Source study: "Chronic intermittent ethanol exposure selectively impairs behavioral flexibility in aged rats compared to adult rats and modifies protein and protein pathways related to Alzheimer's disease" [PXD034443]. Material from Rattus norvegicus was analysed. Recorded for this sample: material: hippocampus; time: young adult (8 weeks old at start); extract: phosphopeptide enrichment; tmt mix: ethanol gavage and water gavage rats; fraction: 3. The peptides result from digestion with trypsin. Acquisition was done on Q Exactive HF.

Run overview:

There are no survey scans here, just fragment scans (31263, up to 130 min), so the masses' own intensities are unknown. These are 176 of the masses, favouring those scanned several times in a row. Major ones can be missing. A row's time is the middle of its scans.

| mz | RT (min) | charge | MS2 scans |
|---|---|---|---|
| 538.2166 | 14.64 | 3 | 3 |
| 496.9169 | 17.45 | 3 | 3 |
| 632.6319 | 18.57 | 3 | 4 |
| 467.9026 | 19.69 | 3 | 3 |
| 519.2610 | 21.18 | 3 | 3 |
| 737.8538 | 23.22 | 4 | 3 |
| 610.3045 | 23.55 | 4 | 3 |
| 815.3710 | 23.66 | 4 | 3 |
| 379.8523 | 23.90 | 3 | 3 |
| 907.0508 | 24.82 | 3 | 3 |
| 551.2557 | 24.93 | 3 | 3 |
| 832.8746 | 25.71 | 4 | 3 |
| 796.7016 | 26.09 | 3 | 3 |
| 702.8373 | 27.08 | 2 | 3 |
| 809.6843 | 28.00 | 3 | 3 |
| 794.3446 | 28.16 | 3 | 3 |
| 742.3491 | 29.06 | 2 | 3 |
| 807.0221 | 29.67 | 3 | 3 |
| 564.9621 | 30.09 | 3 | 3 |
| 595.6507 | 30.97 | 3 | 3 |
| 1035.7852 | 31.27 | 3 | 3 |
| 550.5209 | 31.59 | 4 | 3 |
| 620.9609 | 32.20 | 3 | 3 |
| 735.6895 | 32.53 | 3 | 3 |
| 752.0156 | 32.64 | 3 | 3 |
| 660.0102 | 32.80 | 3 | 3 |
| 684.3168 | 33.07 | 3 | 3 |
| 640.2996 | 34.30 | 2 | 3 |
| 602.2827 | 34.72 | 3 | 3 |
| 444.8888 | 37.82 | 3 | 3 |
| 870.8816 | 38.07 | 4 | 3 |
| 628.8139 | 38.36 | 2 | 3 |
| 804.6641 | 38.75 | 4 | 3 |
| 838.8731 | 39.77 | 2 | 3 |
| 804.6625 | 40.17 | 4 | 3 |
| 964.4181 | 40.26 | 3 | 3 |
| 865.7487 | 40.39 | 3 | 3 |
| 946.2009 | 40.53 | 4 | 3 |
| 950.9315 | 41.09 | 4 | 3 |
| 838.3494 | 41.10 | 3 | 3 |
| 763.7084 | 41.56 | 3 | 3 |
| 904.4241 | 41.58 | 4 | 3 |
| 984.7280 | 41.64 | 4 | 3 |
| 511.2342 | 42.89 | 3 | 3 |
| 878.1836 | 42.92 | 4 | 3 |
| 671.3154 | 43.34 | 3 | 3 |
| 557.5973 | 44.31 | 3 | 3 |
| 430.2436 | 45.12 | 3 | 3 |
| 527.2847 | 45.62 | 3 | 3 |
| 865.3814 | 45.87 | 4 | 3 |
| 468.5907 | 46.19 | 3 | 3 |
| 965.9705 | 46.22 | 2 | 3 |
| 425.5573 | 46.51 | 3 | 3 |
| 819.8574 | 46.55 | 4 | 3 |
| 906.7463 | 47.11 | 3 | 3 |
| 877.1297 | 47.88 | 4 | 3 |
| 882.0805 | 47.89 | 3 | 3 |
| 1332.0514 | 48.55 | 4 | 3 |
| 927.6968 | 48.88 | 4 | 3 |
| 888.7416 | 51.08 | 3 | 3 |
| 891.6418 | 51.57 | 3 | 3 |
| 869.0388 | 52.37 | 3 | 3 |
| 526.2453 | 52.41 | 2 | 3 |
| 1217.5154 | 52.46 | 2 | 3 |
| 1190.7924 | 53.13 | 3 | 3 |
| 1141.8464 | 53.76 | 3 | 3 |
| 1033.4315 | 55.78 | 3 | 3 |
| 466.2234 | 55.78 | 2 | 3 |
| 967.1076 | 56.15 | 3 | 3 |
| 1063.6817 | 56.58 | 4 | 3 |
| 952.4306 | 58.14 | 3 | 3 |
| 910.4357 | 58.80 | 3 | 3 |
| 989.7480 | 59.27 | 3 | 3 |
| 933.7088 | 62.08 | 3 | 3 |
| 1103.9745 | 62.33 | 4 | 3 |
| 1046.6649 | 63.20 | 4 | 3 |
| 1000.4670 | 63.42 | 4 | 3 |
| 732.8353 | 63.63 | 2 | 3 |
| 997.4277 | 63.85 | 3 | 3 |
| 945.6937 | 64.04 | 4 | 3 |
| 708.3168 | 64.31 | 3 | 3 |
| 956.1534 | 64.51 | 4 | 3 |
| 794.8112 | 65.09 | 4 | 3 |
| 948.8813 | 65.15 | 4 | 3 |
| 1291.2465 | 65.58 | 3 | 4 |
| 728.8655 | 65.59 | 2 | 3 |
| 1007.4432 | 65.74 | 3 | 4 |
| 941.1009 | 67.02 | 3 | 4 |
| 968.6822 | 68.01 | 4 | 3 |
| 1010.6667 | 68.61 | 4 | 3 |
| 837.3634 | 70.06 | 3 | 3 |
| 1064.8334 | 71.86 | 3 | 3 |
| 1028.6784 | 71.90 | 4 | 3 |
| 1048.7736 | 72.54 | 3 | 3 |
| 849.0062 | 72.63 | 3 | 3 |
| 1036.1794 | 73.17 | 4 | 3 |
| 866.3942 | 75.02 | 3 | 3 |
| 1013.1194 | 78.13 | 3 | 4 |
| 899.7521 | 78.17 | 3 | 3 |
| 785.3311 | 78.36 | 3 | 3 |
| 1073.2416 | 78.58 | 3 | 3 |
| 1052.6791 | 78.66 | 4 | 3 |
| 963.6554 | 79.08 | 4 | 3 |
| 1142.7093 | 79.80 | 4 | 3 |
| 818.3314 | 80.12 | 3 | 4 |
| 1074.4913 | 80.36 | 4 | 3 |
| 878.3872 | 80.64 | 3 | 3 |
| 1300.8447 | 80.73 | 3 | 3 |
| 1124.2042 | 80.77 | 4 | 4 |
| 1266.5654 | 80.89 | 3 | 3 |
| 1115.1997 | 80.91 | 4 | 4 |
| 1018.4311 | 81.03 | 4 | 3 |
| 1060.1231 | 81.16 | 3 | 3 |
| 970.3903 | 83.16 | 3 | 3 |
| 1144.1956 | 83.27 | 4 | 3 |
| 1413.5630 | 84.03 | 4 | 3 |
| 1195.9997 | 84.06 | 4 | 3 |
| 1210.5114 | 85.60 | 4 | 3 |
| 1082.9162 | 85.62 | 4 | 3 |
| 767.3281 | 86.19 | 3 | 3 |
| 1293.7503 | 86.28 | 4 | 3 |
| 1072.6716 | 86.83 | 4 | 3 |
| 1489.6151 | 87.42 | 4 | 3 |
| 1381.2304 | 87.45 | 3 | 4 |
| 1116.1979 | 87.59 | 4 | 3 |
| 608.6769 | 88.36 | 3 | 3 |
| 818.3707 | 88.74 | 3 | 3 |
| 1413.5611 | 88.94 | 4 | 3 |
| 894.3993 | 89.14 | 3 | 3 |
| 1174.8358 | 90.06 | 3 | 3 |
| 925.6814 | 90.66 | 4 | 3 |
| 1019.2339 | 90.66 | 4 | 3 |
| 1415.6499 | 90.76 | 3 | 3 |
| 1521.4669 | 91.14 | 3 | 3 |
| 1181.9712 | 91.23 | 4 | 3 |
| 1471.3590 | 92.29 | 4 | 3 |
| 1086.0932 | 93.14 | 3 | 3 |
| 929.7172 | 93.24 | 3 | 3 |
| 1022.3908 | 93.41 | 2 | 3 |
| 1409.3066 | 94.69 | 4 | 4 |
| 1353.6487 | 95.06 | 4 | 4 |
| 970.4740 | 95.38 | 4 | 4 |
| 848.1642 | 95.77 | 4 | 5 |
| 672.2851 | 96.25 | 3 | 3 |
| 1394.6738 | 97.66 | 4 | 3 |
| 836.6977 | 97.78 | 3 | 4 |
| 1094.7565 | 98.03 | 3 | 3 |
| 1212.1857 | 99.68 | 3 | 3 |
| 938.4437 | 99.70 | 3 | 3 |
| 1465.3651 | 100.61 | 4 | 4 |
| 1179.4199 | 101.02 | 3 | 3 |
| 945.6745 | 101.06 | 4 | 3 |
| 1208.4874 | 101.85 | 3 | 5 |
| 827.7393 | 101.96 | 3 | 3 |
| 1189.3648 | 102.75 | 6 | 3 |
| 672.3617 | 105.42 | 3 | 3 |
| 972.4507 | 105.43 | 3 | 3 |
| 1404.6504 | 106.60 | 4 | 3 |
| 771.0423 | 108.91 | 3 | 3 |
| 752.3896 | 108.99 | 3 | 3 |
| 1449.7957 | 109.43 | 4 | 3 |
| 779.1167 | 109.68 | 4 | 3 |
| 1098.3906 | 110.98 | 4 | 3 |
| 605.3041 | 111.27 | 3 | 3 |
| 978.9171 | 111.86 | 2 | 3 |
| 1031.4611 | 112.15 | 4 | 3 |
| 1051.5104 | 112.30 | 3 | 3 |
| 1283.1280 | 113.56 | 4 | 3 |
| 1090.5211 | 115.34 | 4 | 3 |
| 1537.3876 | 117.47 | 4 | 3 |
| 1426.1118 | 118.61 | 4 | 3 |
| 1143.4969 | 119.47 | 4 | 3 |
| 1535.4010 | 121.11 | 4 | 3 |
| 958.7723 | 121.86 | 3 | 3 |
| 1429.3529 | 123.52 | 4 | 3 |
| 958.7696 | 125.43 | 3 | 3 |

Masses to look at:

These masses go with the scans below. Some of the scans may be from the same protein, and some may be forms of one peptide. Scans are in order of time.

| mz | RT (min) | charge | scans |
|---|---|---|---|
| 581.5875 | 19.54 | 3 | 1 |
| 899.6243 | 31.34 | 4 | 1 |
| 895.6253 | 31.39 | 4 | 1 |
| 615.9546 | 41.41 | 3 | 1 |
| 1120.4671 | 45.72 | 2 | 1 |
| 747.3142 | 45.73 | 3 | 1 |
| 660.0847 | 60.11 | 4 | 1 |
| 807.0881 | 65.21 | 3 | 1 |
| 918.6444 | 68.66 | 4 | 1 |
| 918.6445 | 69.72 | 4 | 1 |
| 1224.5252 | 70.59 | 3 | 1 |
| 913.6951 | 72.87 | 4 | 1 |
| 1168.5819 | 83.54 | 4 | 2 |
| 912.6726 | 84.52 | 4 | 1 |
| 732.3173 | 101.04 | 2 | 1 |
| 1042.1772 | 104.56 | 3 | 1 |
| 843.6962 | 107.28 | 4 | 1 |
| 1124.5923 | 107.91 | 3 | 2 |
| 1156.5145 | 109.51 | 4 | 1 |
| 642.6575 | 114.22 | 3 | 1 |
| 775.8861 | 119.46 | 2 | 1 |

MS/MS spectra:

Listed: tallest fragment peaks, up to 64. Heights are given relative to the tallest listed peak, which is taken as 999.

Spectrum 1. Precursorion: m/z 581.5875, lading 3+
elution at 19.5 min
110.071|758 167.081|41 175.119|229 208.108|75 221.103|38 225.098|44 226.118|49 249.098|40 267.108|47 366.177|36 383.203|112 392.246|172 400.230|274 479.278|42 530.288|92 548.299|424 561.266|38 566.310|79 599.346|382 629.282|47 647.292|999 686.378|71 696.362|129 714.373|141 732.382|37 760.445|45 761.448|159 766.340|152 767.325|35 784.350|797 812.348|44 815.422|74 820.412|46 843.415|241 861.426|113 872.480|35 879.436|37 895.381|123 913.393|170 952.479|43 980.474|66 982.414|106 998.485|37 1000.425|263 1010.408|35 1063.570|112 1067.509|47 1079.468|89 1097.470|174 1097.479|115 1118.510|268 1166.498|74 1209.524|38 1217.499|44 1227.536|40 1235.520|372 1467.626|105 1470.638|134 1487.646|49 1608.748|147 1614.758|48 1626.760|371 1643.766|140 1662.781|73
Peak assignments:
175.12 → y1
400.23 → y3
647.29 → y5
784.35 → y6
913.39 → y7
1000.43 → y8
1097.48 → y9
392.25 → b1
479.28 → b2
383.20 → y3-NH3
629.28 → y5-H2O
766.34 → y6-H2O
767.33 → y6-NH3
895.38 → y7-H2O
982.41 → y8-H2O
1079.47 → y9-H2O
1166.50 → y10-H3PO4
548.30 → b3-H3PO4
732.38 → b5-H3PO4
812.35 → b5-H2O
861.43 → b6-H3PO4
998.49 → b7-H3PO4
225.10 → int(HS)
226.12 → int(PQ)
249.10 → int(EH-H2O)
267.11 → int(EH)
110.07 → imm H
Proposed peptide: (+304.21)-SSS(+79.97)PSEHSC(+57.02)PQR 0.98
Protein: Sphingosine 1-phosphate receptor 5 (S1pr5, Q9JKM5)

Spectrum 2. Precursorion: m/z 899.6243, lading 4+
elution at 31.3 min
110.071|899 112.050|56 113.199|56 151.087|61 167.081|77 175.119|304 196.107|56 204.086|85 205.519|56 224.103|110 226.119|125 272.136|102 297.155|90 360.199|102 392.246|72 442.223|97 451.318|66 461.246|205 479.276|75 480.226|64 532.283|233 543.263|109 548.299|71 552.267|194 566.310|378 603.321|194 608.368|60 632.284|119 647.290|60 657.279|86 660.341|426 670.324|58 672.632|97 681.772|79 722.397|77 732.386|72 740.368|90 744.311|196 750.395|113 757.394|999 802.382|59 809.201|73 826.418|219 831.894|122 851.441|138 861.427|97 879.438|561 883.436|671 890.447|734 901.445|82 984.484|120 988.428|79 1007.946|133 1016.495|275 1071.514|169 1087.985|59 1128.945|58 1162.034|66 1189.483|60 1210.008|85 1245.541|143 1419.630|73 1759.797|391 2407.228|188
Relative to scan 1, the neutral mass is about 1852.73 Da heavier. Recurring here: scan 1's b1, b2 and y1.
Peak assignments:
175.12 → y1
360.20 → y3
461.25 → y4
532.28 → y5
603.32 → y6
660.34 → y7
757.39 → y8
392.25 → b1
479.28 → b2
566.31 → b3
750.40 → b5
879.44 → b6
1016.50 → b7
552.27 → b8 2+
632.28 → b9 2+
1759.80 → b13
272.14 → y2-NH3
740.37 → y8-NH3
826.42 → y9-H3PO4
883.44 → y10-H3PO4
442.22 → y10-H3PO4 2+
984.48 → y11-H3PO4
1071.51 → y12-H3PO4
1419.63 → y15-H3PO4
548.30 → b3-H2O
732.39 → b5-H2O
861.43 → b6-H2O
543.26 → b8-H2O 2+
1245.54 → b9-H2O
722.40 → a5
851.44 → a6
226.12 → int(PQ)
297.16 → int(PGAA)
110.07 → imm H
Proposed peptide: (+304.21)-SSSPSEHSC(+57.02)PQRDGM(+15.99)DTSC(+57.02)STGS(+79.97)PGAATANR 0.99
Protein: Sphingosine 1-phosphate receptor 5 (S1pr5, Q9JKM5)

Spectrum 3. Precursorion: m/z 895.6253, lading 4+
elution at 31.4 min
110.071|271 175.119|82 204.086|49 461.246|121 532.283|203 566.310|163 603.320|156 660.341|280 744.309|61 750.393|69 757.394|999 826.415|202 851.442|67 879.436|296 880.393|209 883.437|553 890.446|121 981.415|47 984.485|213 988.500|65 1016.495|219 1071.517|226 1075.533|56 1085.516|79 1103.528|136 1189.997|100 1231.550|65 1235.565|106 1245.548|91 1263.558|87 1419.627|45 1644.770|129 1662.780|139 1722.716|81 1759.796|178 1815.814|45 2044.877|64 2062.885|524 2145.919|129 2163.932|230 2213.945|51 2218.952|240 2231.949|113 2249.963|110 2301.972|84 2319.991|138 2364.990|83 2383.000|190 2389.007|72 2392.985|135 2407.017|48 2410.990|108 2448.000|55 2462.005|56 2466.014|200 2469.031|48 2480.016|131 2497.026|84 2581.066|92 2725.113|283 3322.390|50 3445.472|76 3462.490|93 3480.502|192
Compared with scan 2, the neutral mass is about 16.00 Da lighter. Shared peaks include that scan's b7, b13, y1, y4, y5, y6, y7 and y8.
Peak assignments:
175.12 → y1
461.25 → y4
532.28 → y5
603.32 → y6
660.34 → y7
757.39 → y8
981.42 → y10
566.31 → b3
750.39 → b5
879.44 → b6
1016.50 → b7
1103.53 → b8
1263.56 → b9
1644.77 → b12
1759.80 → b13
880.39 → b13 2+
2062.89 → b16
2163.93 → b17
2410.99 → b19
826.42 → y9-H3PO4
883.44 → y10-H3PO4
984.49 → y11-H3PO4
1071.52 → y12-H3PO4
1231.55 → y13-H3PO4
1419.63 → y15-H3PO4
1722.72 → y18-H3PO4
2218.95 → y22-H3PO4
1190.00 → y23-H3PO4 2+
2466.01 → y24-H3PO4
1085.52 → b8-H2O
1245.55 → b9-H2O
2044.88 → b16-H2O
2145.92 → b17-H2O
2392.99 → b19-H2O
2480.02 → b20-H2O
2581.07 → b21-H2O
2725.11 → b23-H3PO4
851.44 → a6
988.50 → a7
1075.53 → a8
1235.57 → a9
2383.00 → a19
110.07 → imm H
Proposed peptide: (+304.21)-SSSPSEHSC(+57.02)PQRDGMDTSC(+57.02)STGS(+79.97)PGAATANR 0.99
Protein: Sphingosine 1-phosphate receptor 5 (S1pr5, Q9JKM5)

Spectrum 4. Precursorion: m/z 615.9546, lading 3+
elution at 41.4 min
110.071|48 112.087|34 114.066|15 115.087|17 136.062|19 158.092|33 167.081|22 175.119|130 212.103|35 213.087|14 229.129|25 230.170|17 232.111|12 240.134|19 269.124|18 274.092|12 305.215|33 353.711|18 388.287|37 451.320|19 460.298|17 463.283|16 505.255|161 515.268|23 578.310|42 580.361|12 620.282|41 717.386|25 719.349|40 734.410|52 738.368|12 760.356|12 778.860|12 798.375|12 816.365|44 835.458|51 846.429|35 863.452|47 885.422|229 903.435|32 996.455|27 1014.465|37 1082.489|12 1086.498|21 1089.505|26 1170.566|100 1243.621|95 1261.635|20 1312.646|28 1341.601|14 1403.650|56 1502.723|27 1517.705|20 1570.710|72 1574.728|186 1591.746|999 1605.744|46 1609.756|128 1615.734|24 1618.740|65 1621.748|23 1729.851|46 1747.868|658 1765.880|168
Peak assignments:
175.12 → y1
505.26 → y4
620.28 → y5
719.35 → y6
463.28 → b2
578.31 → b3
734.41 → b4
863.45 → b5
1341.60 → b9
158.09 → y1-NH3
229.13 → y2-NH3
885.42 → y8-H3PO4
1014.47 → y9-H3PO4
1170.57 → y10-H3PO4
717.39 → b4-NH3
846.43 → b5-NH3
515.27 → b7-H3PO4 2+
1243.62 → b9-H3PO4
1403.65 → b10-H3PO4
1502.72 → b11-H3PO4
835.46 → a5
112.09 → imm R-NH3
305.22 → tag ion
Proposed peptide: (+304.21)-GTDREPS(+79.97)VN(+0.98)C(+57.02)VAR 0.80
Protein: BTB/POZ domain-containing protein 8 (Btbd8, D4A0X3), if the peptide is right

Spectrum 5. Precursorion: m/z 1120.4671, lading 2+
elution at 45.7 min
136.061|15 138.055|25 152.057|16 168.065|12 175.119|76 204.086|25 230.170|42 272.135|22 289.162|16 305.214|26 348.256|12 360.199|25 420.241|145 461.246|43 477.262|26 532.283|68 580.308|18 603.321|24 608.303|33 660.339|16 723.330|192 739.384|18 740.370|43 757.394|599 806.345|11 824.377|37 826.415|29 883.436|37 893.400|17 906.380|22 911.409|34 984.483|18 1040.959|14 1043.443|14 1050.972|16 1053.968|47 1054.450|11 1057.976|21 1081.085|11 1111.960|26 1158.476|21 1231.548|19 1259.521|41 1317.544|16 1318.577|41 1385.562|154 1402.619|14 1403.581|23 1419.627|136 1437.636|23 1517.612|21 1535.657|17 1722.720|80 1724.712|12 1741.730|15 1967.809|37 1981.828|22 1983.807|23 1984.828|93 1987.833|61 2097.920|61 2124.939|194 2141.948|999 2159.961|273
Relative to scan 3, the neutral mass is about 1339.55 Da lighter. Shared peaks include that scan's y1, y4, y5, y6, y7 and y8. Shifted by that mass: scan 3's b13 to 420.24 (b1 here), b16 to 723.33 (b4 here), b17 to 824.38 (b5 here).
Peak assignments:
175.12 → y1
289.16 → y2
360.20 → y3
461.25 → y4
532.28 → y5
603.32 → y6
660.34 → y7
757.39 → y8
1517.61 → y15
420.24 → b1
477.26 → b2
608.30 → b3
723.33 → b4
824.38 → b5
911.41 → b6
1158.48 → b8
1259.52 → b9
272.14 → y2-NH3
739.38 → y8-H2O
740.37 → y8-NH3
826.42 → y9-H3PO4
906.38 → y9-H2O
883.44 → y10-H3PO4
984.48 → y11-H3PO4
1231.55 → y13-H3PO4
1318.58 → y14-H3PO4
1419.63 → y15-H3PO4
1722.72 → y18-H3PO4
893.40 → b6-H2O
1385.56 → b11-H3PO4
580.31 → a3
1111.96 → precursor-NH3 2+
305.21 → tag ion
Proposed peptide: (+304.21)-DGMDTSC(+57.02)STGS(+79.97)PGAATANR 0.99
Protein: Sphingosine 1-phosphate receptor 5 (S1pr5, Q9JKM5)

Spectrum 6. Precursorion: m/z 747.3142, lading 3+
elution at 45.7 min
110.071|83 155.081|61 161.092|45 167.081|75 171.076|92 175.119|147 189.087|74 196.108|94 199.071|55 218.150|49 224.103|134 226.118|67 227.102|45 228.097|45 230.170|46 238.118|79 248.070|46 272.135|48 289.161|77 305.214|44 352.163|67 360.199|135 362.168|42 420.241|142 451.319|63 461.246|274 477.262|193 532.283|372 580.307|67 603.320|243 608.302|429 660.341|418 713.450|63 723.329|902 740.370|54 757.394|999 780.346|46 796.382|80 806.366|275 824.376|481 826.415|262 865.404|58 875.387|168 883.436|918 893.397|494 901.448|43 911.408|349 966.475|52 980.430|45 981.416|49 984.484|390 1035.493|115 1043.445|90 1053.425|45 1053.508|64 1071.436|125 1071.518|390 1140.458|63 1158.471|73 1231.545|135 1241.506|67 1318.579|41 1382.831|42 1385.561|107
The same neutral mass as scan 5, at another charge and at about the same time. Recurring here: scan 5's y1, y2, y3, y4, y5, y6, y7 and y8.
Peak assignments:
175.12 → y1
289.16 → y2
360.20 → y3
461.25 → y4
532.28 → y5
603.32 → y6
660.34 → y7
757.39 → y8
981.42 → y10
420.24 → b1
477.26 → b2
608.30 → b3
723.33 → b4
824.38 → b5
911.41 → b6
1071.44 → b7
1158.47 → b8
272.14 → y2-NH3
740.37 → y8-NH3
826.42 → y9-H3PO4
883.44 → y10-H3PO4
984.48 → y11-H3PO4
1071.52 → y12-H3PO4
1231.55 → y13-H3PO4
1318.58 → y14-H3PO4
806.37 → b5-H2O
893.40 → b6-H2O
1053.43 → b7-H2O
1140.46 → b8-H2O
1241.51 → b9-H2O
1385.56 → b11-H3PO4
580.31 → a3
796.38 → a5
1043.45 → a7
155.08 → int(PG)
161.09 → int(TS-CO)
171.08 → int(TS-H2O)
189.09 → int(TS)
226.12 → int(PGA)
248.07 → int(SC(+57.02))
305.21 → tag ion
Proposed peptide: (+304.21)-DGMDTSC(+57.02)STGS(+79.97)PGAATANR 0.99
Protein: Sphingosine 1-phosphate receptor 5 (S1pr5, Q9JKM5)

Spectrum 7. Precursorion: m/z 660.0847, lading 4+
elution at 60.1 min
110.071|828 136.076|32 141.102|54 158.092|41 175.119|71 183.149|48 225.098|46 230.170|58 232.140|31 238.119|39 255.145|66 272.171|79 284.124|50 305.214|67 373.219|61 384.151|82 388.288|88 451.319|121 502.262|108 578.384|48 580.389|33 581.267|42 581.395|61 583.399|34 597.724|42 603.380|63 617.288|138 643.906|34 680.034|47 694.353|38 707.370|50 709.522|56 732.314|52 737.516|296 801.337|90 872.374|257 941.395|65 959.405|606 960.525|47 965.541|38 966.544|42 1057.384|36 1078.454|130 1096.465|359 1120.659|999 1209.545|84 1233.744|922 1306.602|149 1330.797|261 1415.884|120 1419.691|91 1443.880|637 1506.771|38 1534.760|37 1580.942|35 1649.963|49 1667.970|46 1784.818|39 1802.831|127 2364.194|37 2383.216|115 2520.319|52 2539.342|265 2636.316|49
Peak assignments:
175.12 → y1
272.17 → y2
373.22 → y3
502.26 → y4
617.29 → y5
732.31 → y6
1057.38 → y9
597.72 → y10 2+
737.52 → b1
1120.66 → b6
1233.74 → b7
1330.80 → b8
1443.88 → b9
1580.94 → b10
1667.97 → b11
158.09 → y1-NH3
255.15 → y2-NH3
801.34 → y7-H3PO4
872.37 → y8-H3PO4
959.41 → y9-H3PO4
1096.47 → y10-H3PO4
1209.55 → y11-H3PO4
1306.60 → y12-H3PO4
1419.69 → y13-H3PO4
1802.83 → y18-H3PO4
1649.96 → b11-H2O
709.52 → a1
1415.88 → a9
225.10 → int(HS)
384.15 → int(PGGGD)
110.07 → imm H
305.21 → tag ion
Proposed peptide: (+304.21)-K(+304.21)PGGGDLPLHSAS(+79.97)DDETPR 0.99
Protein: BTB/POZ domain-containing protein 8 (Btbd8, D4A0X3)

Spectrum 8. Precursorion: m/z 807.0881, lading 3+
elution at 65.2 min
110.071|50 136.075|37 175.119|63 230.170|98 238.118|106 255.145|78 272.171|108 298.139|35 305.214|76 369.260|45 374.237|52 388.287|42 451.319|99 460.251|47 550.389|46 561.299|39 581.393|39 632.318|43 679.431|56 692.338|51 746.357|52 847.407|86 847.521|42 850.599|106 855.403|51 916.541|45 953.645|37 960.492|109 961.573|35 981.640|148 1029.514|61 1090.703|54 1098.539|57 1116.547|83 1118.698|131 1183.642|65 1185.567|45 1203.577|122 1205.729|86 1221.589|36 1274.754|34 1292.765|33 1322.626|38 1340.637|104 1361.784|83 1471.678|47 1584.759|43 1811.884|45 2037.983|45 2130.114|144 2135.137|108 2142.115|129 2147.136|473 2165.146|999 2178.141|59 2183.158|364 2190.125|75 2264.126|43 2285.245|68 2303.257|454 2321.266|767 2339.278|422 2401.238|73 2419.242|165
Peak assignments:
175.12 → y1
272.17 → y2
632.32 → y5
746.36 → y6
847.41 → y7
960.49 → y8
369.26 → b1 2+
850.60 → b2
981.64 → b3
1118.70 → b4
1205.73 → b5
1292.77 → b6
255.15 → y2-NH3
1029.51 → y9-H3PO4
1116.55 → y10-H3PO4
1203.58 → y11-H3PO4
1340.64 → y12-H3PO4
1471.68 → y13-H3PO4
1584.76 → y14-H3PO4
1274.75 → b6-H2O
1361.78 → b7-H3PO4
953.65 → a3
1090.70 → a4
2419.24 → precursor
110.07 → imm H
305.21 → tag ion
Proposed peptide: (+304.21)-K(+304.21)LMHSSS(+79.97)LTNSC(+57.02)IPR 0.95
Protein: 3',5'-cyclic-AMP phosphodiesterase 4D (Pde4d, P14270)

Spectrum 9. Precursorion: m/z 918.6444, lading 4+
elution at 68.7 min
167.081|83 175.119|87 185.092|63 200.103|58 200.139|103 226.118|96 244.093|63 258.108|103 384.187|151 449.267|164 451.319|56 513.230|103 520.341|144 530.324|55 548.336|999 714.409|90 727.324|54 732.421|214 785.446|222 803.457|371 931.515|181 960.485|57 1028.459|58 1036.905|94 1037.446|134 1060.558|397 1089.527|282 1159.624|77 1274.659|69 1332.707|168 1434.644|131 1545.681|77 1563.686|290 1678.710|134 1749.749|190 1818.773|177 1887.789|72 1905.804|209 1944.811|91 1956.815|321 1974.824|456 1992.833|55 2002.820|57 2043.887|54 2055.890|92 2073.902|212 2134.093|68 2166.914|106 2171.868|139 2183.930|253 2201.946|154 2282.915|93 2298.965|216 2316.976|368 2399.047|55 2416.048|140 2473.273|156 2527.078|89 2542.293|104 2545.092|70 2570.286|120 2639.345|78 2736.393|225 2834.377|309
Peak assignments:
175.12 → y1
960.49 → y8
1089.53 → y9
1434.64 → y12
1563.69 → y13
1678.71 → y14
1749.75 → y15
449.27 → b2
548.34 → b3
732.42 → b5
803.46 → b6
931.52 → b7
1060.56 → b8
1159.62 → b9
1274.66 → b10
1545.68 → y13-H2O
1818.77 → y16-H3PO4
1036.91 → y18-H3PO4 2+
2171.87 → y19-H3PO4
530.32 → b3-H2O
714.41 → b5-H2O
785.45 → b6-H2O
520.34 → a3
167.08 → int(PS-H2O)
185.09 → int(PS)
200.10 → int(AQ)
244.09 → int(DQ)
258.11 → int(QE)
384.19 → int(PSAQ)
513.23 → int(PSAQE)
Proposed peptide: (+304.21)-GSVPSAQEVDQVS(+79.97)SS(+79.97)ADETEDERSEAENVR 0.65 or (+304.21)-GSVPSAQEVDQVSS(+79.97)S(+79.97)ADETEDERSEAENVR 0.20 or (+304.21)-GSVPSAQEVDQVS(+79.97)S(+79.97)SADETEDERSEAENVR 0.10
Protein: BTB/POZ domain-containing protein 8 (Btbd8, D4A0X3)

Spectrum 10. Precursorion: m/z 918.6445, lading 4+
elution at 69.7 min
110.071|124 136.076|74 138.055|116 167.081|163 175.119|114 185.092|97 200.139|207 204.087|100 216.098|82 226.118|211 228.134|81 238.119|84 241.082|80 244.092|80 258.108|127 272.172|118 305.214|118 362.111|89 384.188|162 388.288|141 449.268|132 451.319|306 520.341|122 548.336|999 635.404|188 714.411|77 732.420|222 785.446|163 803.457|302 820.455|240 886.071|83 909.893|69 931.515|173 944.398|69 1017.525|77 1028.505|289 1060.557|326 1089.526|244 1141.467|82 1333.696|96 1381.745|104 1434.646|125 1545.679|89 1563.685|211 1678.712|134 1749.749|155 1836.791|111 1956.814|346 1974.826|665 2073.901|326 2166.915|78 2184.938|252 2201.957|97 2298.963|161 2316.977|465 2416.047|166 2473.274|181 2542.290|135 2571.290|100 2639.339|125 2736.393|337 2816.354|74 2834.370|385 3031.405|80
Peak assignments:
175.12 → y1
1089.53 → y9
1434.65 → y12
1563.69 → y13
1678.71 → y14
1749.75 → y15
449.27 → b2
548.34 → b3
732.42 → b5
803.46 → b6
931.52 → b7
1060.56 → b8
1545.68 → y13-H2O
909.89 → y16-H3PO4 2+
714.41 → b5-H2O
785.45 → b6-H2O
520.34 → a3
384.19 → int(PSAQ)
305.21 → tag ion
Proposed peptide: (+304.21)-GSVPSAQEVDQVSS(+79.97)S(+79.97)ADETEDERSEAENVR 0.55 or (+304.21)-GSVPSAQEVDQVS(+79.97)SS(+79.97)ADETEDERSEAENVR 0.25 or (+304.21)-GSVPSAQEVDQVS(+79.97)S(+79.97)SADETEDERSEAENVR 0.05
Protein: BTB/POZ domain-containing protein 8 (Btbd8, D4A0X3)

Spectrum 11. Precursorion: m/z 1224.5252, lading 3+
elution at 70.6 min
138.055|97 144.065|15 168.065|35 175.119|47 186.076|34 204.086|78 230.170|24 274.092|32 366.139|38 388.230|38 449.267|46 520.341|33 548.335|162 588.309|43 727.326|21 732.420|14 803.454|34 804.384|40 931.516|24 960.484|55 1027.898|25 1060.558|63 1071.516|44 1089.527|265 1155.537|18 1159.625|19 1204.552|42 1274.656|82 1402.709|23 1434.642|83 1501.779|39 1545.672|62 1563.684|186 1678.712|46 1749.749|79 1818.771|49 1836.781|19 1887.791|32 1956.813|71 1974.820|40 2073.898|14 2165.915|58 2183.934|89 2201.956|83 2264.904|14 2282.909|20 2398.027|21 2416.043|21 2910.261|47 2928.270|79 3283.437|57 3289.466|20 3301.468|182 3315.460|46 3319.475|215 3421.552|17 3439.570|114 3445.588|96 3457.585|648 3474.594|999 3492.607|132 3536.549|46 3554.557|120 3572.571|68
Peak assignments:
175.12 → y1
388.23 → y3
588.31 → y5
804.38 → y7
960.48 → y8
1089.53 → y9
1204.55 → y10
1434.64 → y12
1563.68 → y13
1678.71 → y14
1749.75 → y15
449.27 → b2
548.34 → b3
732.42 → b5
803.45 → b6
931.52 → b7
1060.56 → b8
1159.63 → b9
1274.66 → b10
1402.71 → b11
1501.78 → b12
1071.52 → y9-H2O
1545.67 → y13-H2O
1818.77 → y16-H3PO4
520.34 → a3
Proposed peptide: (+304.21)-GSVPSAQEVDQVSS(+79.97)S(+79.97)ADETEDERSEAENVR 0.40 or (+304.21)-GSVPSAQEVDQVS(+79.97)S(+79.97)SADETEDERSEAENVR 0.30 or (+304.21)-GSVPSAQEVDQVS(+79.97)SS(+79.97)ADETEDERSEAENVR 0.30
Protein: BTB/POZ domain-containing protein 8 (Btbd8, D4A0X3)

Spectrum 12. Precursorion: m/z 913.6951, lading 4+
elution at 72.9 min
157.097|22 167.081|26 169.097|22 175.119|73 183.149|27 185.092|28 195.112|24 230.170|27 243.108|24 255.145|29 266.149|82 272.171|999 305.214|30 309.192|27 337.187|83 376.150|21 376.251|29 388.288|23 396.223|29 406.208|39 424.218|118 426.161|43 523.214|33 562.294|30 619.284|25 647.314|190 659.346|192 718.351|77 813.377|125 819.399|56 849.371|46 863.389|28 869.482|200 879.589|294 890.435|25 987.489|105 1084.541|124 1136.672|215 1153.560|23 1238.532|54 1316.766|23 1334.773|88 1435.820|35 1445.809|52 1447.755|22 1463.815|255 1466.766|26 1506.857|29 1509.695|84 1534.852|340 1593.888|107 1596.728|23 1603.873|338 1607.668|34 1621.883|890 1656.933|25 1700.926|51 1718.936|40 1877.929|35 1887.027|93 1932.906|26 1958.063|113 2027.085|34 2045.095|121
Peak assignments:
175.12 → y1
272.17 → y2
647.31 → y5
718.35 → y6
819.40 → y7
890.44 → y8
987.49 → y9
1084.54 → y10
1607.67 → y15
376.25 → b1
879.59 → b3
1136.67 → b5
1334.77 → b7
1463.82 → b8
1534.85 → b9
1621.88 → b10
1718.94 → b11
1887.03 → b13
1958.06 → b14
2045.10 → b15
255.15 → y2-NH3
1153.56 → y11-H3PO4
1509.70 → y15-H3PO4
1596.73 → y16-H3PO4
1932.91 → y20-H3PO4
1316.77 → b7-H2O
1445.81 → b8-H2O
1603.87 → b10-H2O
1700.93 → b11-H2O
2027.09 → b15-H2O
1435.82 → a8
1506.86 → a9
1593.89 → a10
157.10 → int(SP-CO)
167.08 → int(SP-H2O)
169.10 → int(PA)
185.09 → int(SP)
195.11 → int(PP)
266.15 → int(PPA)
337.19 → int(PPAA)
376.15 → int(PYD)
424.22 → int(PPAAS)
305.21 → tag ion
Proposed peptide: (+304.21)-AAK(+304.21)PC(+57.02)PTEASPPAASPSGDS(+79.97)PPATAPYDPR 0.90 or (+304.21)-AAK(+304.21)PC(+57.02)PTEASPPAASPS(+79.97)GDSPPATAPYDPR 0.10
Protein: Zinc finger CCCH-type containing 4 (Zc3h4, A0A8I6G746)

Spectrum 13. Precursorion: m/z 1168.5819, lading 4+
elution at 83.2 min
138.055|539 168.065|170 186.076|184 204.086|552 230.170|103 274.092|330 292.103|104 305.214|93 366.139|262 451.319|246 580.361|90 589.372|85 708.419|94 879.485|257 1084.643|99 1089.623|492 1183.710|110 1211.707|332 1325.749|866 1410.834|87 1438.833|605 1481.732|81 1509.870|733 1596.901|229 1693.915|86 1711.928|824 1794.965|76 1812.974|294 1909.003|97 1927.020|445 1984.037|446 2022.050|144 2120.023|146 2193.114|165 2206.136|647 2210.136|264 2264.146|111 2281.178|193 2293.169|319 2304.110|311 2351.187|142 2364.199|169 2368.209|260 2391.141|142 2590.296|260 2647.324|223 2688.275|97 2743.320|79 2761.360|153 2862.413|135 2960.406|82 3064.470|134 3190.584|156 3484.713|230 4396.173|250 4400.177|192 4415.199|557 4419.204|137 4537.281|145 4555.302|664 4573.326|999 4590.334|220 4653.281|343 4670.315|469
Peak assignments:
451.32 → y1
580.36 → y2
708.42 → y3
879.49 → y5
1089.62 → y7
1481.73 → y10
2120.02 → y15
2304.11 → y17
2391.14 → y18
2688.28 → y21
2960.41 → y24
589.37 → b2
1211.71 → b8
1325.75 → b9
1438.83 → b10
1509.87 → b11
1596.90 → b12
1711.93 → b13
1812.97 → b14
1927.02 → b15
1984.04 → b16
2210.14 → b18
2281.18 → b19
2368.21 → b20
3190.58 → b27
2022.05 → y15-H3PO4
2206.14 → y17-H3PO4
2293.17 → y18-H3PO4
2364.20 → y19-H3PO4
2590.30 → y21-H3PO4
2647.32 → y22-H3PO4
2761.36 → y23-H3PO4
2862.41 → y24-H3PO4
3064.47 → y26-H3PO4
1693.92 → b13-H2O
1794.97 → b14-H2O
1909.00 → b15-H2O
2193.11 → b18-NH3
2264.15 → b19-NH3
2351.19 → b20-NH3
3484.71 → b30-H3PO4
1183.71 → a8
1410.83 → a10
305.21 → tag ion
Proposed peptide: (+304.21)-QRPPESLVNLASDTNGPEASPSPC(+57.02)RPQPQS(+79.97)PLGNQEK(+304.21) 0.98
Protein: BTB/POZ domain-containing protein 8 (Btbd8, D4A0X3)

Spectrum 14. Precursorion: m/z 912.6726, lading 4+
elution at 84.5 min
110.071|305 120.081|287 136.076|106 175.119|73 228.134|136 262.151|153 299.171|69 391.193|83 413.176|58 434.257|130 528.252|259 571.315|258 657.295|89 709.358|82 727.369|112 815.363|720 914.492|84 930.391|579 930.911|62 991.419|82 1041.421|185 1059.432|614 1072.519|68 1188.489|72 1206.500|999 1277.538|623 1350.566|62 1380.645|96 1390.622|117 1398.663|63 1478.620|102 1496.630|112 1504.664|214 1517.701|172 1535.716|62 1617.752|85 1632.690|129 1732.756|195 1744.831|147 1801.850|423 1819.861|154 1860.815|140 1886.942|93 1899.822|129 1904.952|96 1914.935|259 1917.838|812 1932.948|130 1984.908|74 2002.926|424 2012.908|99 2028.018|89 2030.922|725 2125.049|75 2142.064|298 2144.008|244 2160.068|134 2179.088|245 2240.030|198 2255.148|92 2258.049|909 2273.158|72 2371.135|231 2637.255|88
Peak assignments:
175.12 → y1
262.15 → y2
391.19 → y3
528.25 → y4
657.30 → y5
815.36 → y7
930.39 → y8
1059.43 → y9
1206.50 → y10
1277.54 → y11
1390.62 → y12
1504.66 → y13
1617.75 → y14
434.26 → b1
571.32 → b2
413.18 → b4 2+
1496.63 → b11
1732.76 → b13
1860.82 → b14
930.91 → b14 2+
1917.84 → b15
2030.92 → b16
2144.01 → b17
2258.05 → b18
2371.14 → b19
1041.42 → y9-H2O
1188.49 → y10-H2O
727.37 → b4-H3PO4
991.42 → b6-H2O
1350.57 → b10-H2O
1398.66 → b11-H3PO4
1478.62 → b11-H2O
1535.72 → b12-H3PO4
1819.86 → b15-H3PO4
1899.82 → b15-H2O
1932.95 → b16-H3PO4
2012.91 → b16-H2O
2160.07 → b18-H3PO4
2240.03 → b18-H2O
2273.16 → b19-H3PO4
2002.93 → a16
228.13 → int(VQ)
299.17 → int(QGI)
110.07 → imm H
120.08 → imm F
Proposed peptide: (+304.21)-EHSS(+79.97)PSNSGTQHVQGIINLAFEDGTEHESR 0.50 or (+304.21)-EHS(+79.97)SPSNSGTQHVQGIINLAFEDGTEHESR 0.45
Protein: BTB/POZ domain-containing protein 8 (Btbd8, D4A0X3)

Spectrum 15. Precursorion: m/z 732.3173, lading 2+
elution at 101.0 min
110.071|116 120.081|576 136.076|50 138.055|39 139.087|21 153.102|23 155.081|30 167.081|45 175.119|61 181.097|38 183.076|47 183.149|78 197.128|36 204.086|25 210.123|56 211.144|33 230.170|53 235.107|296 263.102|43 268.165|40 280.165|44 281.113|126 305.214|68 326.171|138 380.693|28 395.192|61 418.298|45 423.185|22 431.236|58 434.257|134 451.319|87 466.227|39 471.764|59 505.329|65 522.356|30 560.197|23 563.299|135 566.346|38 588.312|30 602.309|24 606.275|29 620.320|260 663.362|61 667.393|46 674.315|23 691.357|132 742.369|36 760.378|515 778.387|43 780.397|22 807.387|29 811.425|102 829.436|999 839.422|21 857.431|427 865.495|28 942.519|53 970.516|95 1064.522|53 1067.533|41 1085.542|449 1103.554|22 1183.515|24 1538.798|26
Peak assignments:
281.11 → y2
606.28 → y5
434.26 → b1
563.30 → b2
620.32 → b3
691.36 → b4
1183.52 → b8
263.10 → y2-H2O
602.31 → b3-H2O
760.38 → b5-H3PO4
857.43 → b6-H3PO4
970.52 → b7-H3PO4
1085.54 → b8-H3PO4
663.36 → a4
183.15 → int(PL-CO)
211.14 → int(PL)
326.17 → int(PLD)
120.08 → imm F
305.21 → tag ion
Proposed peptide: (+304.21)-EEGAS(+79.97)PLDFD 0.99
Protein: Vesicle-fusing ATPase (Nsf, Q9QUL6)

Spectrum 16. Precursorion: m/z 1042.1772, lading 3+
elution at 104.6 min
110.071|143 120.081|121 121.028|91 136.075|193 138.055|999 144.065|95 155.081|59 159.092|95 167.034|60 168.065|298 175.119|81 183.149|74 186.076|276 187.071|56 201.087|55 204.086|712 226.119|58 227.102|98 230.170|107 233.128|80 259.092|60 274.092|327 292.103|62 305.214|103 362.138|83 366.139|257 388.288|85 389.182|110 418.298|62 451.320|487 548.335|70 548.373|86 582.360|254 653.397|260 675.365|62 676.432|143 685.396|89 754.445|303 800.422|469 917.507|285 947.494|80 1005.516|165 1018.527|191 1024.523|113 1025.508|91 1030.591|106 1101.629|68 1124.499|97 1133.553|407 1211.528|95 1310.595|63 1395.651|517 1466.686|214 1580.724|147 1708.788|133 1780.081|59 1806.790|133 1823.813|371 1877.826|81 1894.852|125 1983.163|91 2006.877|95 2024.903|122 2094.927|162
Peak assignments:
451.32 → y1
582.36 → y2
653.40 → y3
754.45 → y4
917.51 → y5
1030.59 → y6
1101.63 → y7
548.34 → b3
685.40 → b4
800.42 → b5
947.49 → b6
1018.53 → b7
1133.55 → b8
1395.65 → b10
1466.69 → b11
1580.72 → b12
1708.79 → b13
1823.81 → b14
1894.85 → b15
2094.93 → b17
1806.79 → b14-NH3
1877.83 → b15-NH3
2006.88 → b16-NH3
187.07 → int(AD)
201.09 → int(AE)
110.07 → imm H
120.08 → imm F
136.08 → imm Y
305.21 → tag ion
Proposed peptide: (+304.21)-GSVHDFADFDANQDAEALYTAMK(+304.21) 0.99
Protein: Annexin A6 (Anxa6, P48037)

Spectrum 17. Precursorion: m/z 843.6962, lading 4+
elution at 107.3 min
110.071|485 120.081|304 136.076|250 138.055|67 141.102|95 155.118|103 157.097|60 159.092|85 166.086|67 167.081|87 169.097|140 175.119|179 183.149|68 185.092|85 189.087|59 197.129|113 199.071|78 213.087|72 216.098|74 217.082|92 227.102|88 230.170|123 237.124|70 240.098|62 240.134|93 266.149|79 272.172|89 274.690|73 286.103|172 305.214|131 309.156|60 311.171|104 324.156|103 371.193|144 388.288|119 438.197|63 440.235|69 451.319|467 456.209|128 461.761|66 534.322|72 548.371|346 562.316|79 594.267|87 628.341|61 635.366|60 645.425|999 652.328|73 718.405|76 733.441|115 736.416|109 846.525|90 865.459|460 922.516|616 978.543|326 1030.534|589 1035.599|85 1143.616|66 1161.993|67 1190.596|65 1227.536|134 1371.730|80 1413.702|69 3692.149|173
Peak assignments:
451.32 → y1
548.37 → y2
274.69 → y2 2+
645.43 → y3
534.32 → b3
635.37 → b4
736.42 → b5
865.46 → b6
978.54 → b7
718.41 → b5-H2O
324.16 → int(PPE)
136.08 → imm Y
305.21 → tag ion
Proposed peptide: (+304.21)-AASTTELPPEYLTS(+79.97)PLSQQSQLPPK(+304.21) 0.40 or (+304.21)-AASTTELPPEYLTSPLSQQS(+79.97)QLPPK(+304.21) 0.20 or (+304.21)-AASTTELPPEY(+79.97)LTSPLSQQSQLPPK(+304.21) 0.15 or (+304.21)-AASTTELPPEYLTSPLS(+79.97)QQSQLPPK(+304.21) 0.10
Protein: Hepatocyte growth factor-regulated tyrosine kinase substrate (Hgs, Q9JJ50)

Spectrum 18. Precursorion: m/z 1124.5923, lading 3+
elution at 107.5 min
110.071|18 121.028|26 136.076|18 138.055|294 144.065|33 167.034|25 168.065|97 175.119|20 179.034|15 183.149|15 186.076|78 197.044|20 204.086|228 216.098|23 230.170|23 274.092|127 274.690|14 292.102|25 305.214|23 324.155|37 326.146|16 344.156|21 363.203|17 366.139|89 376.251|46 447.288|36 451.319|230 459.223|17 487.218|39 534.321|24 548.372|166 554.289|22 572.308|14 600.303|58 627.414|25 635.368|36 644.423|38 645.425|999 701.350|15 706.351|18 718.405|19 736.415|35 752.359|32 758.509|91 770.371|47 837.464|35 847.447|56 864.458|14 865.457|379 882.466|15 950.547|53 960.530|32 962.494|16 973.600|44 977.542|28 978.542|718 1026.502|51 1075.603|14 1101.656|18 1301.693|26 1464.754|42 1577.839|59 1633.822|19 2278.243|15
Peak assignments:
451.32 → y1
548.37 → y2
274.69 → y2 2+
645.43 → y3
758.51 → y4
973.60 → y6
1101.66 → y7
376.25 → b1
447.29 → b2
534.32 → b3
635.37 → b4
736.42 → b5
865.46 → b6
978.54 → b7
1075.60 → b8
1301.69 → b10
1464.75 → b11
1577.84 → b12
627.41 → y3-H2O
718.41 → b5-H2O
847.45 → b6-H2O
960.53 → b7-H2O
837.46 → a6
950.55 → a7
216.10 → int(SQ)
324.16 → int(PPE)
326.15 → int(SQQ-H2O)
344.16 → int(SQQ)
487.22 → int(PPEY)
554.29 → int(PLSQQ)
600.30 → int(PPEYL)
136.08 → imm Y
305.21 → tag ion
Proposed peptide: (+304.21)-AASTTELPPEYLT(+79.97)SPLSQQSQLPPK(+304.21) 0.45 or (+304.21)-AASTTELPPEYLTS(+79.97)PLSQQSQLPPK(+304.21) 0.40 or (+304.21)-AASTTELPPEYLTSPLS(+79.97)QQSQLPPK(+304.21) 0.15
Protein: Hepatocyte growth factor-regulated tyrosine kinase substrate (Hgs, Q9JJ50)

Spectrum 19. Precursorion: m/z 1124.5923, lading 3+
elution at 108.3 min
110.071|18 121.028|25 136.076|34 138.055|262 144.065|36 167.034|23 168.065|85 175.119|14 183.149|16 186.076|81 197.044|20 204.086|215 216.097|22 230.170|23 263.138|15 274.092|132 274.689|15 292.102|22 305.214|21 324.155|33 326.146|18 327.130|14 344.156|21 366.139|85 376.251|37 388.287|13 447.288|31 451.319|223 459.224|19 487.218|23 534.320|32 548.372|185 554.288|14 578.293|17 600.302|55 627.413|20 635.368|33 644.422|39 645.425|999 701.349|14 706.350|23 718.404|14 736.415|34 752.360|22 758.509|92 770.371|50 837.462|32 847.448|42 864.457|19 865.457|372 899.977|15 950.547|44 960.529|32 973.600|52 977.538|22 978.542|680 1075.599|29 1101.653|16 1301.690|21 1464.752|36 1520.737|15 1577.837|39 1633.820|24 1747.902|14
Peak assignments:
451.32 → y1
548.37 → y2
274.69 → y2 2+
645.43 → y3
758.51 → y4
973.60 → y6
1101.65 → y7
376.25 → b1
447.29 → b2
534.32 → b3
635.37 → b4
736.42 → b5
865.46 → b6
978.54 → b7
1075.60 → b8
1301.69 → b10
1464.75 → b11
1577.84 → b12
627.41 → y3-H2O
718.40 → b5-H2O
847.45 → b6-H2O
960.53 → b7-H2O
1747.90 → b14-H3PO4
837.46 → a6
950.55 → a7
216.10 → int(SQ)
324.16 → int(PPE)
326.15 → int(SQQ-H2O)
344.16 → int(SQQ)
487.22 → int(PPEY)
600.30 → int(PPEYL)
136.08 → imm Y
305.21 → tag ion
Proposed peptide: (+304.21)-AASTTELPPEYLT(+79.97)SPLSQQSQLPPK(+304.21) 0.65 or (+304.21)-AASTTELPPEYLTS(+79.97)PLSQQSQLPPK(+304.21) 0.30 or (+304.21)-AASTTELPPEYLTSPLS(+79.97)QQSQLPPK(+304.21) 0.05
Protein: Hepatocyte growth factor-regulated tyrosine kinase substrate (Hgs, Q9JJ50)

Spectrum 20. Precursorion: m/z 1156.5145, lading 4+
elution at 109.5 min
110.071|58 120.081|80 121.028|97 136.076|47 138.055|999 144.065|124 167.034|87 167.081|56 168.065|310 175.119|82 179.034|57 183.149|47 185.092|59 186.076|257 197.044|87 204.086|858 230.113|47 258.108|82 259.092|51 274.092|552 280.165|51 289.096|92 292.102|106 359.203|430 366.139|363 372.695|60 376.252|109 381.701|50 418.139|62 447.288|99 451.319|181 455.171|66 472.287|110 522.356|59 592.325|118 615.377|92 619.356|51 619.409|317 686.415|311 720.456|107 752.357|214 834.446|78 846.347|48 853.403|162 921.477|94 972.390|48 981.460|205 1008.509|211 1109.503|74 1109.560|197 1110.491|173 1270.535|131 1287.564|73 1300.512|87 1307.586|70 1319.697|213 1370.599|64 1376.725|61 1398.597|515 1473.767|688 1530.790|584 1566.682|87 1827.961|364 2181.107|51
Peak assignments:
175.12 → y1
359.20 → y3
472.29 → y4
619.36 → y5
834.45 → y7
921.48 → y8
1008.51 → y9
1109.56 → y10
1319.70 → y12
1376.73 → y13
1473.77 → y14
1530.79 → y15
1827.96 → y18
376.25 → b1
592.33 → b3
752.36 → b4
853.40 → b5
981.46 → b6
1270.54 → b8
1398.60 → b9
1566.68 → b11
1370.60 → a9
167.08 → int(PS-H2O)
185.09 → int(PS)
230.11 → int(TQ)
258.11 → int(QE)
289.10 → int(C(+57.02)Q)
418.14 → int(QEC(+57.02))
120.08 → imm F
Proposed peptide: (+304.21)-ASEC(+57.02)TQEC(+57.02)QPAC(+57.02)GS(+79.97)PSLMC(+57.02)QEPSLGPGPLTSSSQFLPSR 0.80 or (+304.21)-ASEC(+57.02)TQEC(+57.02)QPAC(+57.02)GSPS(+79.97)LMC(+57.02)QEPSLGPGPLTSSSQFLPSR 0.15
Protein: Islet cell autoantigen 1-like protein (Ica1l, Q6RUG5)

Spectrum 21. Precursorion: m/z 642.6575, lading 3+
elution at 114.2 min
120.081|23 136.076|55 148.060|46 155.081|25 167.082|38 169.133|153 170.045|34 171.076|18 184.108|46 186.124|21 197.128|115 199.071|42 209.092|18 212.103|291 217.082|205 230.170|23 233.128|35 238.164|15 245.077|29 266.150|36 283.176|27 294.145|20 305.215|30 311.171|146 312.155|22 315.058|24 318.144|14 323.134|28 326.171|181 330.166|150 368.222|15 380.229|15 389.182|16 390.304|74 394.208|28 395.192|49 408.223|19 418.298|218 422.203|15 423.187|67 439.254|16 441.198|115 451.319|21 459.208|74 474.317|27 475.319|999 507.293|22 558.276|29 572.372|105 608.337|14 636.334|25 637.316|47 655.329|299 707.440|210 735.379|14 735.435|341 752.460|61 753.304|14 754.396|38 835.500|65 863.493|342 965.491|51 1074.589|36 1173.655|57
Peak assignments:
148.06 → y1
315.06 → y2
753.30 → y6
418.30 → b1
475.32 → b2
572.37 → b3
735.44 → b4
863.49 → b5
1074.59 → b7
1173.66 → b8
217.08 → y2-H3PO4
330.17 → y3-H3PO4
459.21 → y4-H3PO4
558.28 → y5-H3PO4
655.33 → y6-H3PO4
754.40 → y7-H3PO4
965.49 → y9-H3PO4
390.30 → a1
707.44 → a4
835.50 → a5
155.08 → int(GP)
169.13 → int(VP-CO)
184.11 → int(PN-CO)
197.13 → int(VP)
212.10 → int(PN)
311.17 → int(PNV)
318.14 → int(GPY)
326.17 → int(PVE)
389.18 → int(PYQ)
408.22 → int(PNVP)
439.25 → int(PVEI)
507.29 → int(PNVPV)
636.33 → int(PNVPVE)
136.08 → imm Y
305.22 → tag ion
Proposed peptide: (+304.21)-IGPYQPNVPVEIS(+79.97)E 0.99
Protein: a variant or close relative of Matrin-3 (Matr3, P43244)

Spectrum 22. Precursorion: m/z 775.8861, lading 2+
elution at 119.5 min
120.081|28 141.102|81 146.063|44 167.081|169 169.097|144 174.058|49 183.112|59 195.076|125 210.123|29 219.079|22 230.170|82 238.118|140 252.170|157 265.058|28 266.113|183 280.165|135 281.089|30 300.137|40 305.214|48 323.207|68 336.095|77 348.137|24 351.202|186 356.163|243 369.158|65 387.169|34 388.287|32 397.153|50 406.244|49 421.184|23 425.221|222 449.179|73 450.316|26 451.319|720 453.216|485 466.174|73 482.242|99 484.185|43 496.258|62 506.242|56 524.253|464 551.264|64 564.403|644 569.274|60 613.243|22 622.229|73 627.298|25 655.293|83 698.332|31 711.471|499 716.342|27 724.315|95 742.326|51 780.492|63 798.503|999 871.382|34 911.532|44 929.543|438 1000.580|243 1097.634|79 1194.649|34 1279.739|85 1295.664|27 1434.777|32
Peak assignments:
451.32 → y1
564.40 → y2
711.47 → y3
798.50 → y4
929.54 → y5
1000.58 → y6
1097.63 → y7
174.06 → b1
622.23 → b5
780.49 → y4-H2O
911.53 → y5-H2O
1279.74 → y9-H3PO4
356.16 → b3-H3PO4
453.22 → b4-H3PO4
524.25 → b5-H3PO4
655.29 → b6-H3PO4
742.33 → b7-H3PO4
146.06 → a1
141.10 → int(PA-CO)
169.10 → int(PA)
219.08 → int(MS)
265.06 → int(S(+79.97)P)
281.09 → int(LS(+79.97))
300.14 → int(PAM)
336.10 → int(S(+79.97)PA)
387.17 → int(PAMS)
449.18 → int(LS(+79.97)PA)
120.08 → imm F
305.21 → tag ion
Proposed peptide: (+42.01)-MLS(+79.97)PAMSFLK(+304.21) 0.99
Protein: Methylosome subunit pICln (Clns1a, F7FFE2)

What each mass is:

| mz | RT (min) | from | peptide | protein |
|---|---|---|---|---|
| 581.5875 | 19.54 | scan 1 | (+304.21)-SSS(+79.97)PSEHSC(+57.02)PQR | S1pr5 |
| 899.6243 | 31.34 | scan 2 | (+304.21)-SSSPSEHSC(+57.02)PQRDGM(+15.99)DTSC(+57.02)STGS(+79.97)PGAATANR | S1pr5 |
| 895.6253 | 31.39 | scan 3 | (+304.21)-SSSPSEHSC(+57.02)PQRDGMDTSC(+57.02)STGS(+79.97)PGAATANR | S1pr5 |
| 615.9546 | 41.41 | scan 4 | (+304.21)-GTDREPS(+79.97)VN(+0.98)C(+57.02)VAR (uncertain) | Btbd8, if the peptide is right |
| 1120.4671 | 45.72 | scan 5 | (+304.21)-DGMDTSC(+57.02)STGS(+79.97)PGAATANR | S1pr5 |
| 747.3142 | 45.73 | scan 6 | (+304.21)-DGMDTSC(+57.02)STGS(+79.97)PGAATANR | S1pr5 |
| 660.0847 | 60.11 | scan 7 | (+304.21)-K(+304.21)PGGGDLPLHSAS(+79.97)DDETPR | Btbd8 |
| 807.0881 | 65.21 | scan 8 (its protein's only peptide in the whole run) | (+304.21)-K(+304.21)LMHSSS(+79.97)LTNSC(+57.02)IPR | Pde4d (rests on one peptide) |
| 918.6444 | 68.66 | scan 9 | (+304.21)-GSVPSAQEVDQVS(+79.97)SS(+79.97)ADETEDERSEAENVR (site uncertain) | Btbd8 |
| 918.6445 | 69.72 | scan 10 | (+304.21)-GSVPSAQEVDQVSS(+79.97)S(+79.97)ADETEDERSEAENVR (site uncertain) | Btbd8 |
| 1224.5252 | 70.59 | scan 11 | (+304.21)-GSVPSAQEVDQVSS(+79.97)S(+79.97)ADETEDERSEAENVR (site uncertain) | Btbd8 |
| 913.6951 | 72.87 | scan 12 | (+304.21)-AAK(+304.21)PC(+57.02)PTEASPPAASPSGDS(+79.97)PPATAPYDPR (site uncertain) | Zc3h4 |
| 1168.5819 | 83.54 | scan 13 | (+304.21)-QRPPESLVNLASDTNGPEASPSPC(+57.02)RPQPQS(+79.97)PLGNQEK(+304.21) | Btbd8 |
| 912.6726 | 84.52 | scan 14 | (+304.21)-EHSS(+79.97)PSNSGTQHVQGIINLAFEDGTEHESR (site uncertain) | Btbd8 |
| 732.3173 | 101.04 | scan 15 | (+304.21)-EEGAS(+79.97)PLDFD | Nsf |
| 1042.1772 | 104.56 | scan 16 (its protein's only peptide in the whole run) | (+304.21)-GSVHDFADFDANQDAEALYTAMK(+304.21) | Anxa6 (rests on one peptide) |
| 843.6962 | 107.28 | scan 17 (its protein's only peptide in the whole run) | (+304.21)-AASTTELPPEYLTS(+79.97)PLSQQSQLPPK(+304.21) (site uncertain) | Hgs (rests on one peptide) |
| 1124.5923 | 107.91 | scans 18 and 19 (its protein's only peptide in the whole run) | (+304.21)-AASTTELPPEYLT(+79.97)SPLSQQSQLPPK(+304.21) (site uncertain) | Hgs (rests on one peptide) |
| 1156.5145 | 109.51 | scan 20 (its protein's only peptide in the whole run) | (+304.21)-ASEC(+57.02)TQEC(+57.02)QPAC(+57.02)GS(+79.97)PSLMC(+57.02)QEPSLGPGPLTSSSQFLPSR (site uncertain) | Ica1l (rests on one peptide) |
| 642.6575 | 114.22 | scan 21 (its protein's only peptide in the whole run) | (+304.21)-IGPYQPNVPVEIS(+79.97)E | a variant or close relative of Matr3 (rests on one peptide) |
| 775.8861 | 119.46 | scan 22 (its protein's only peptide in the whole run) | (+42.01)-MLS(+79.97)PAMSFLK(+304.21) | Clns1a (rests on one peptide) |

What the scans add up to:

- Scans 1, 2, 3, 5 and 6: 3 peptides of Sphingosine 1-phosphate receptor 5 (S1pr5, Q9JKM5). These scans cover residues 362-392 of its 400 residues.
- Scans 7, 9, 10, 11, 13 and 14: 4 peptides of BTB/POZ domain-containing protein 8 (Btbd8, D4A0X3). These scans cover residues 964-1000, 1283-1301 and 1324-1383 of its 1749 residues. Scan 4 may belong here too.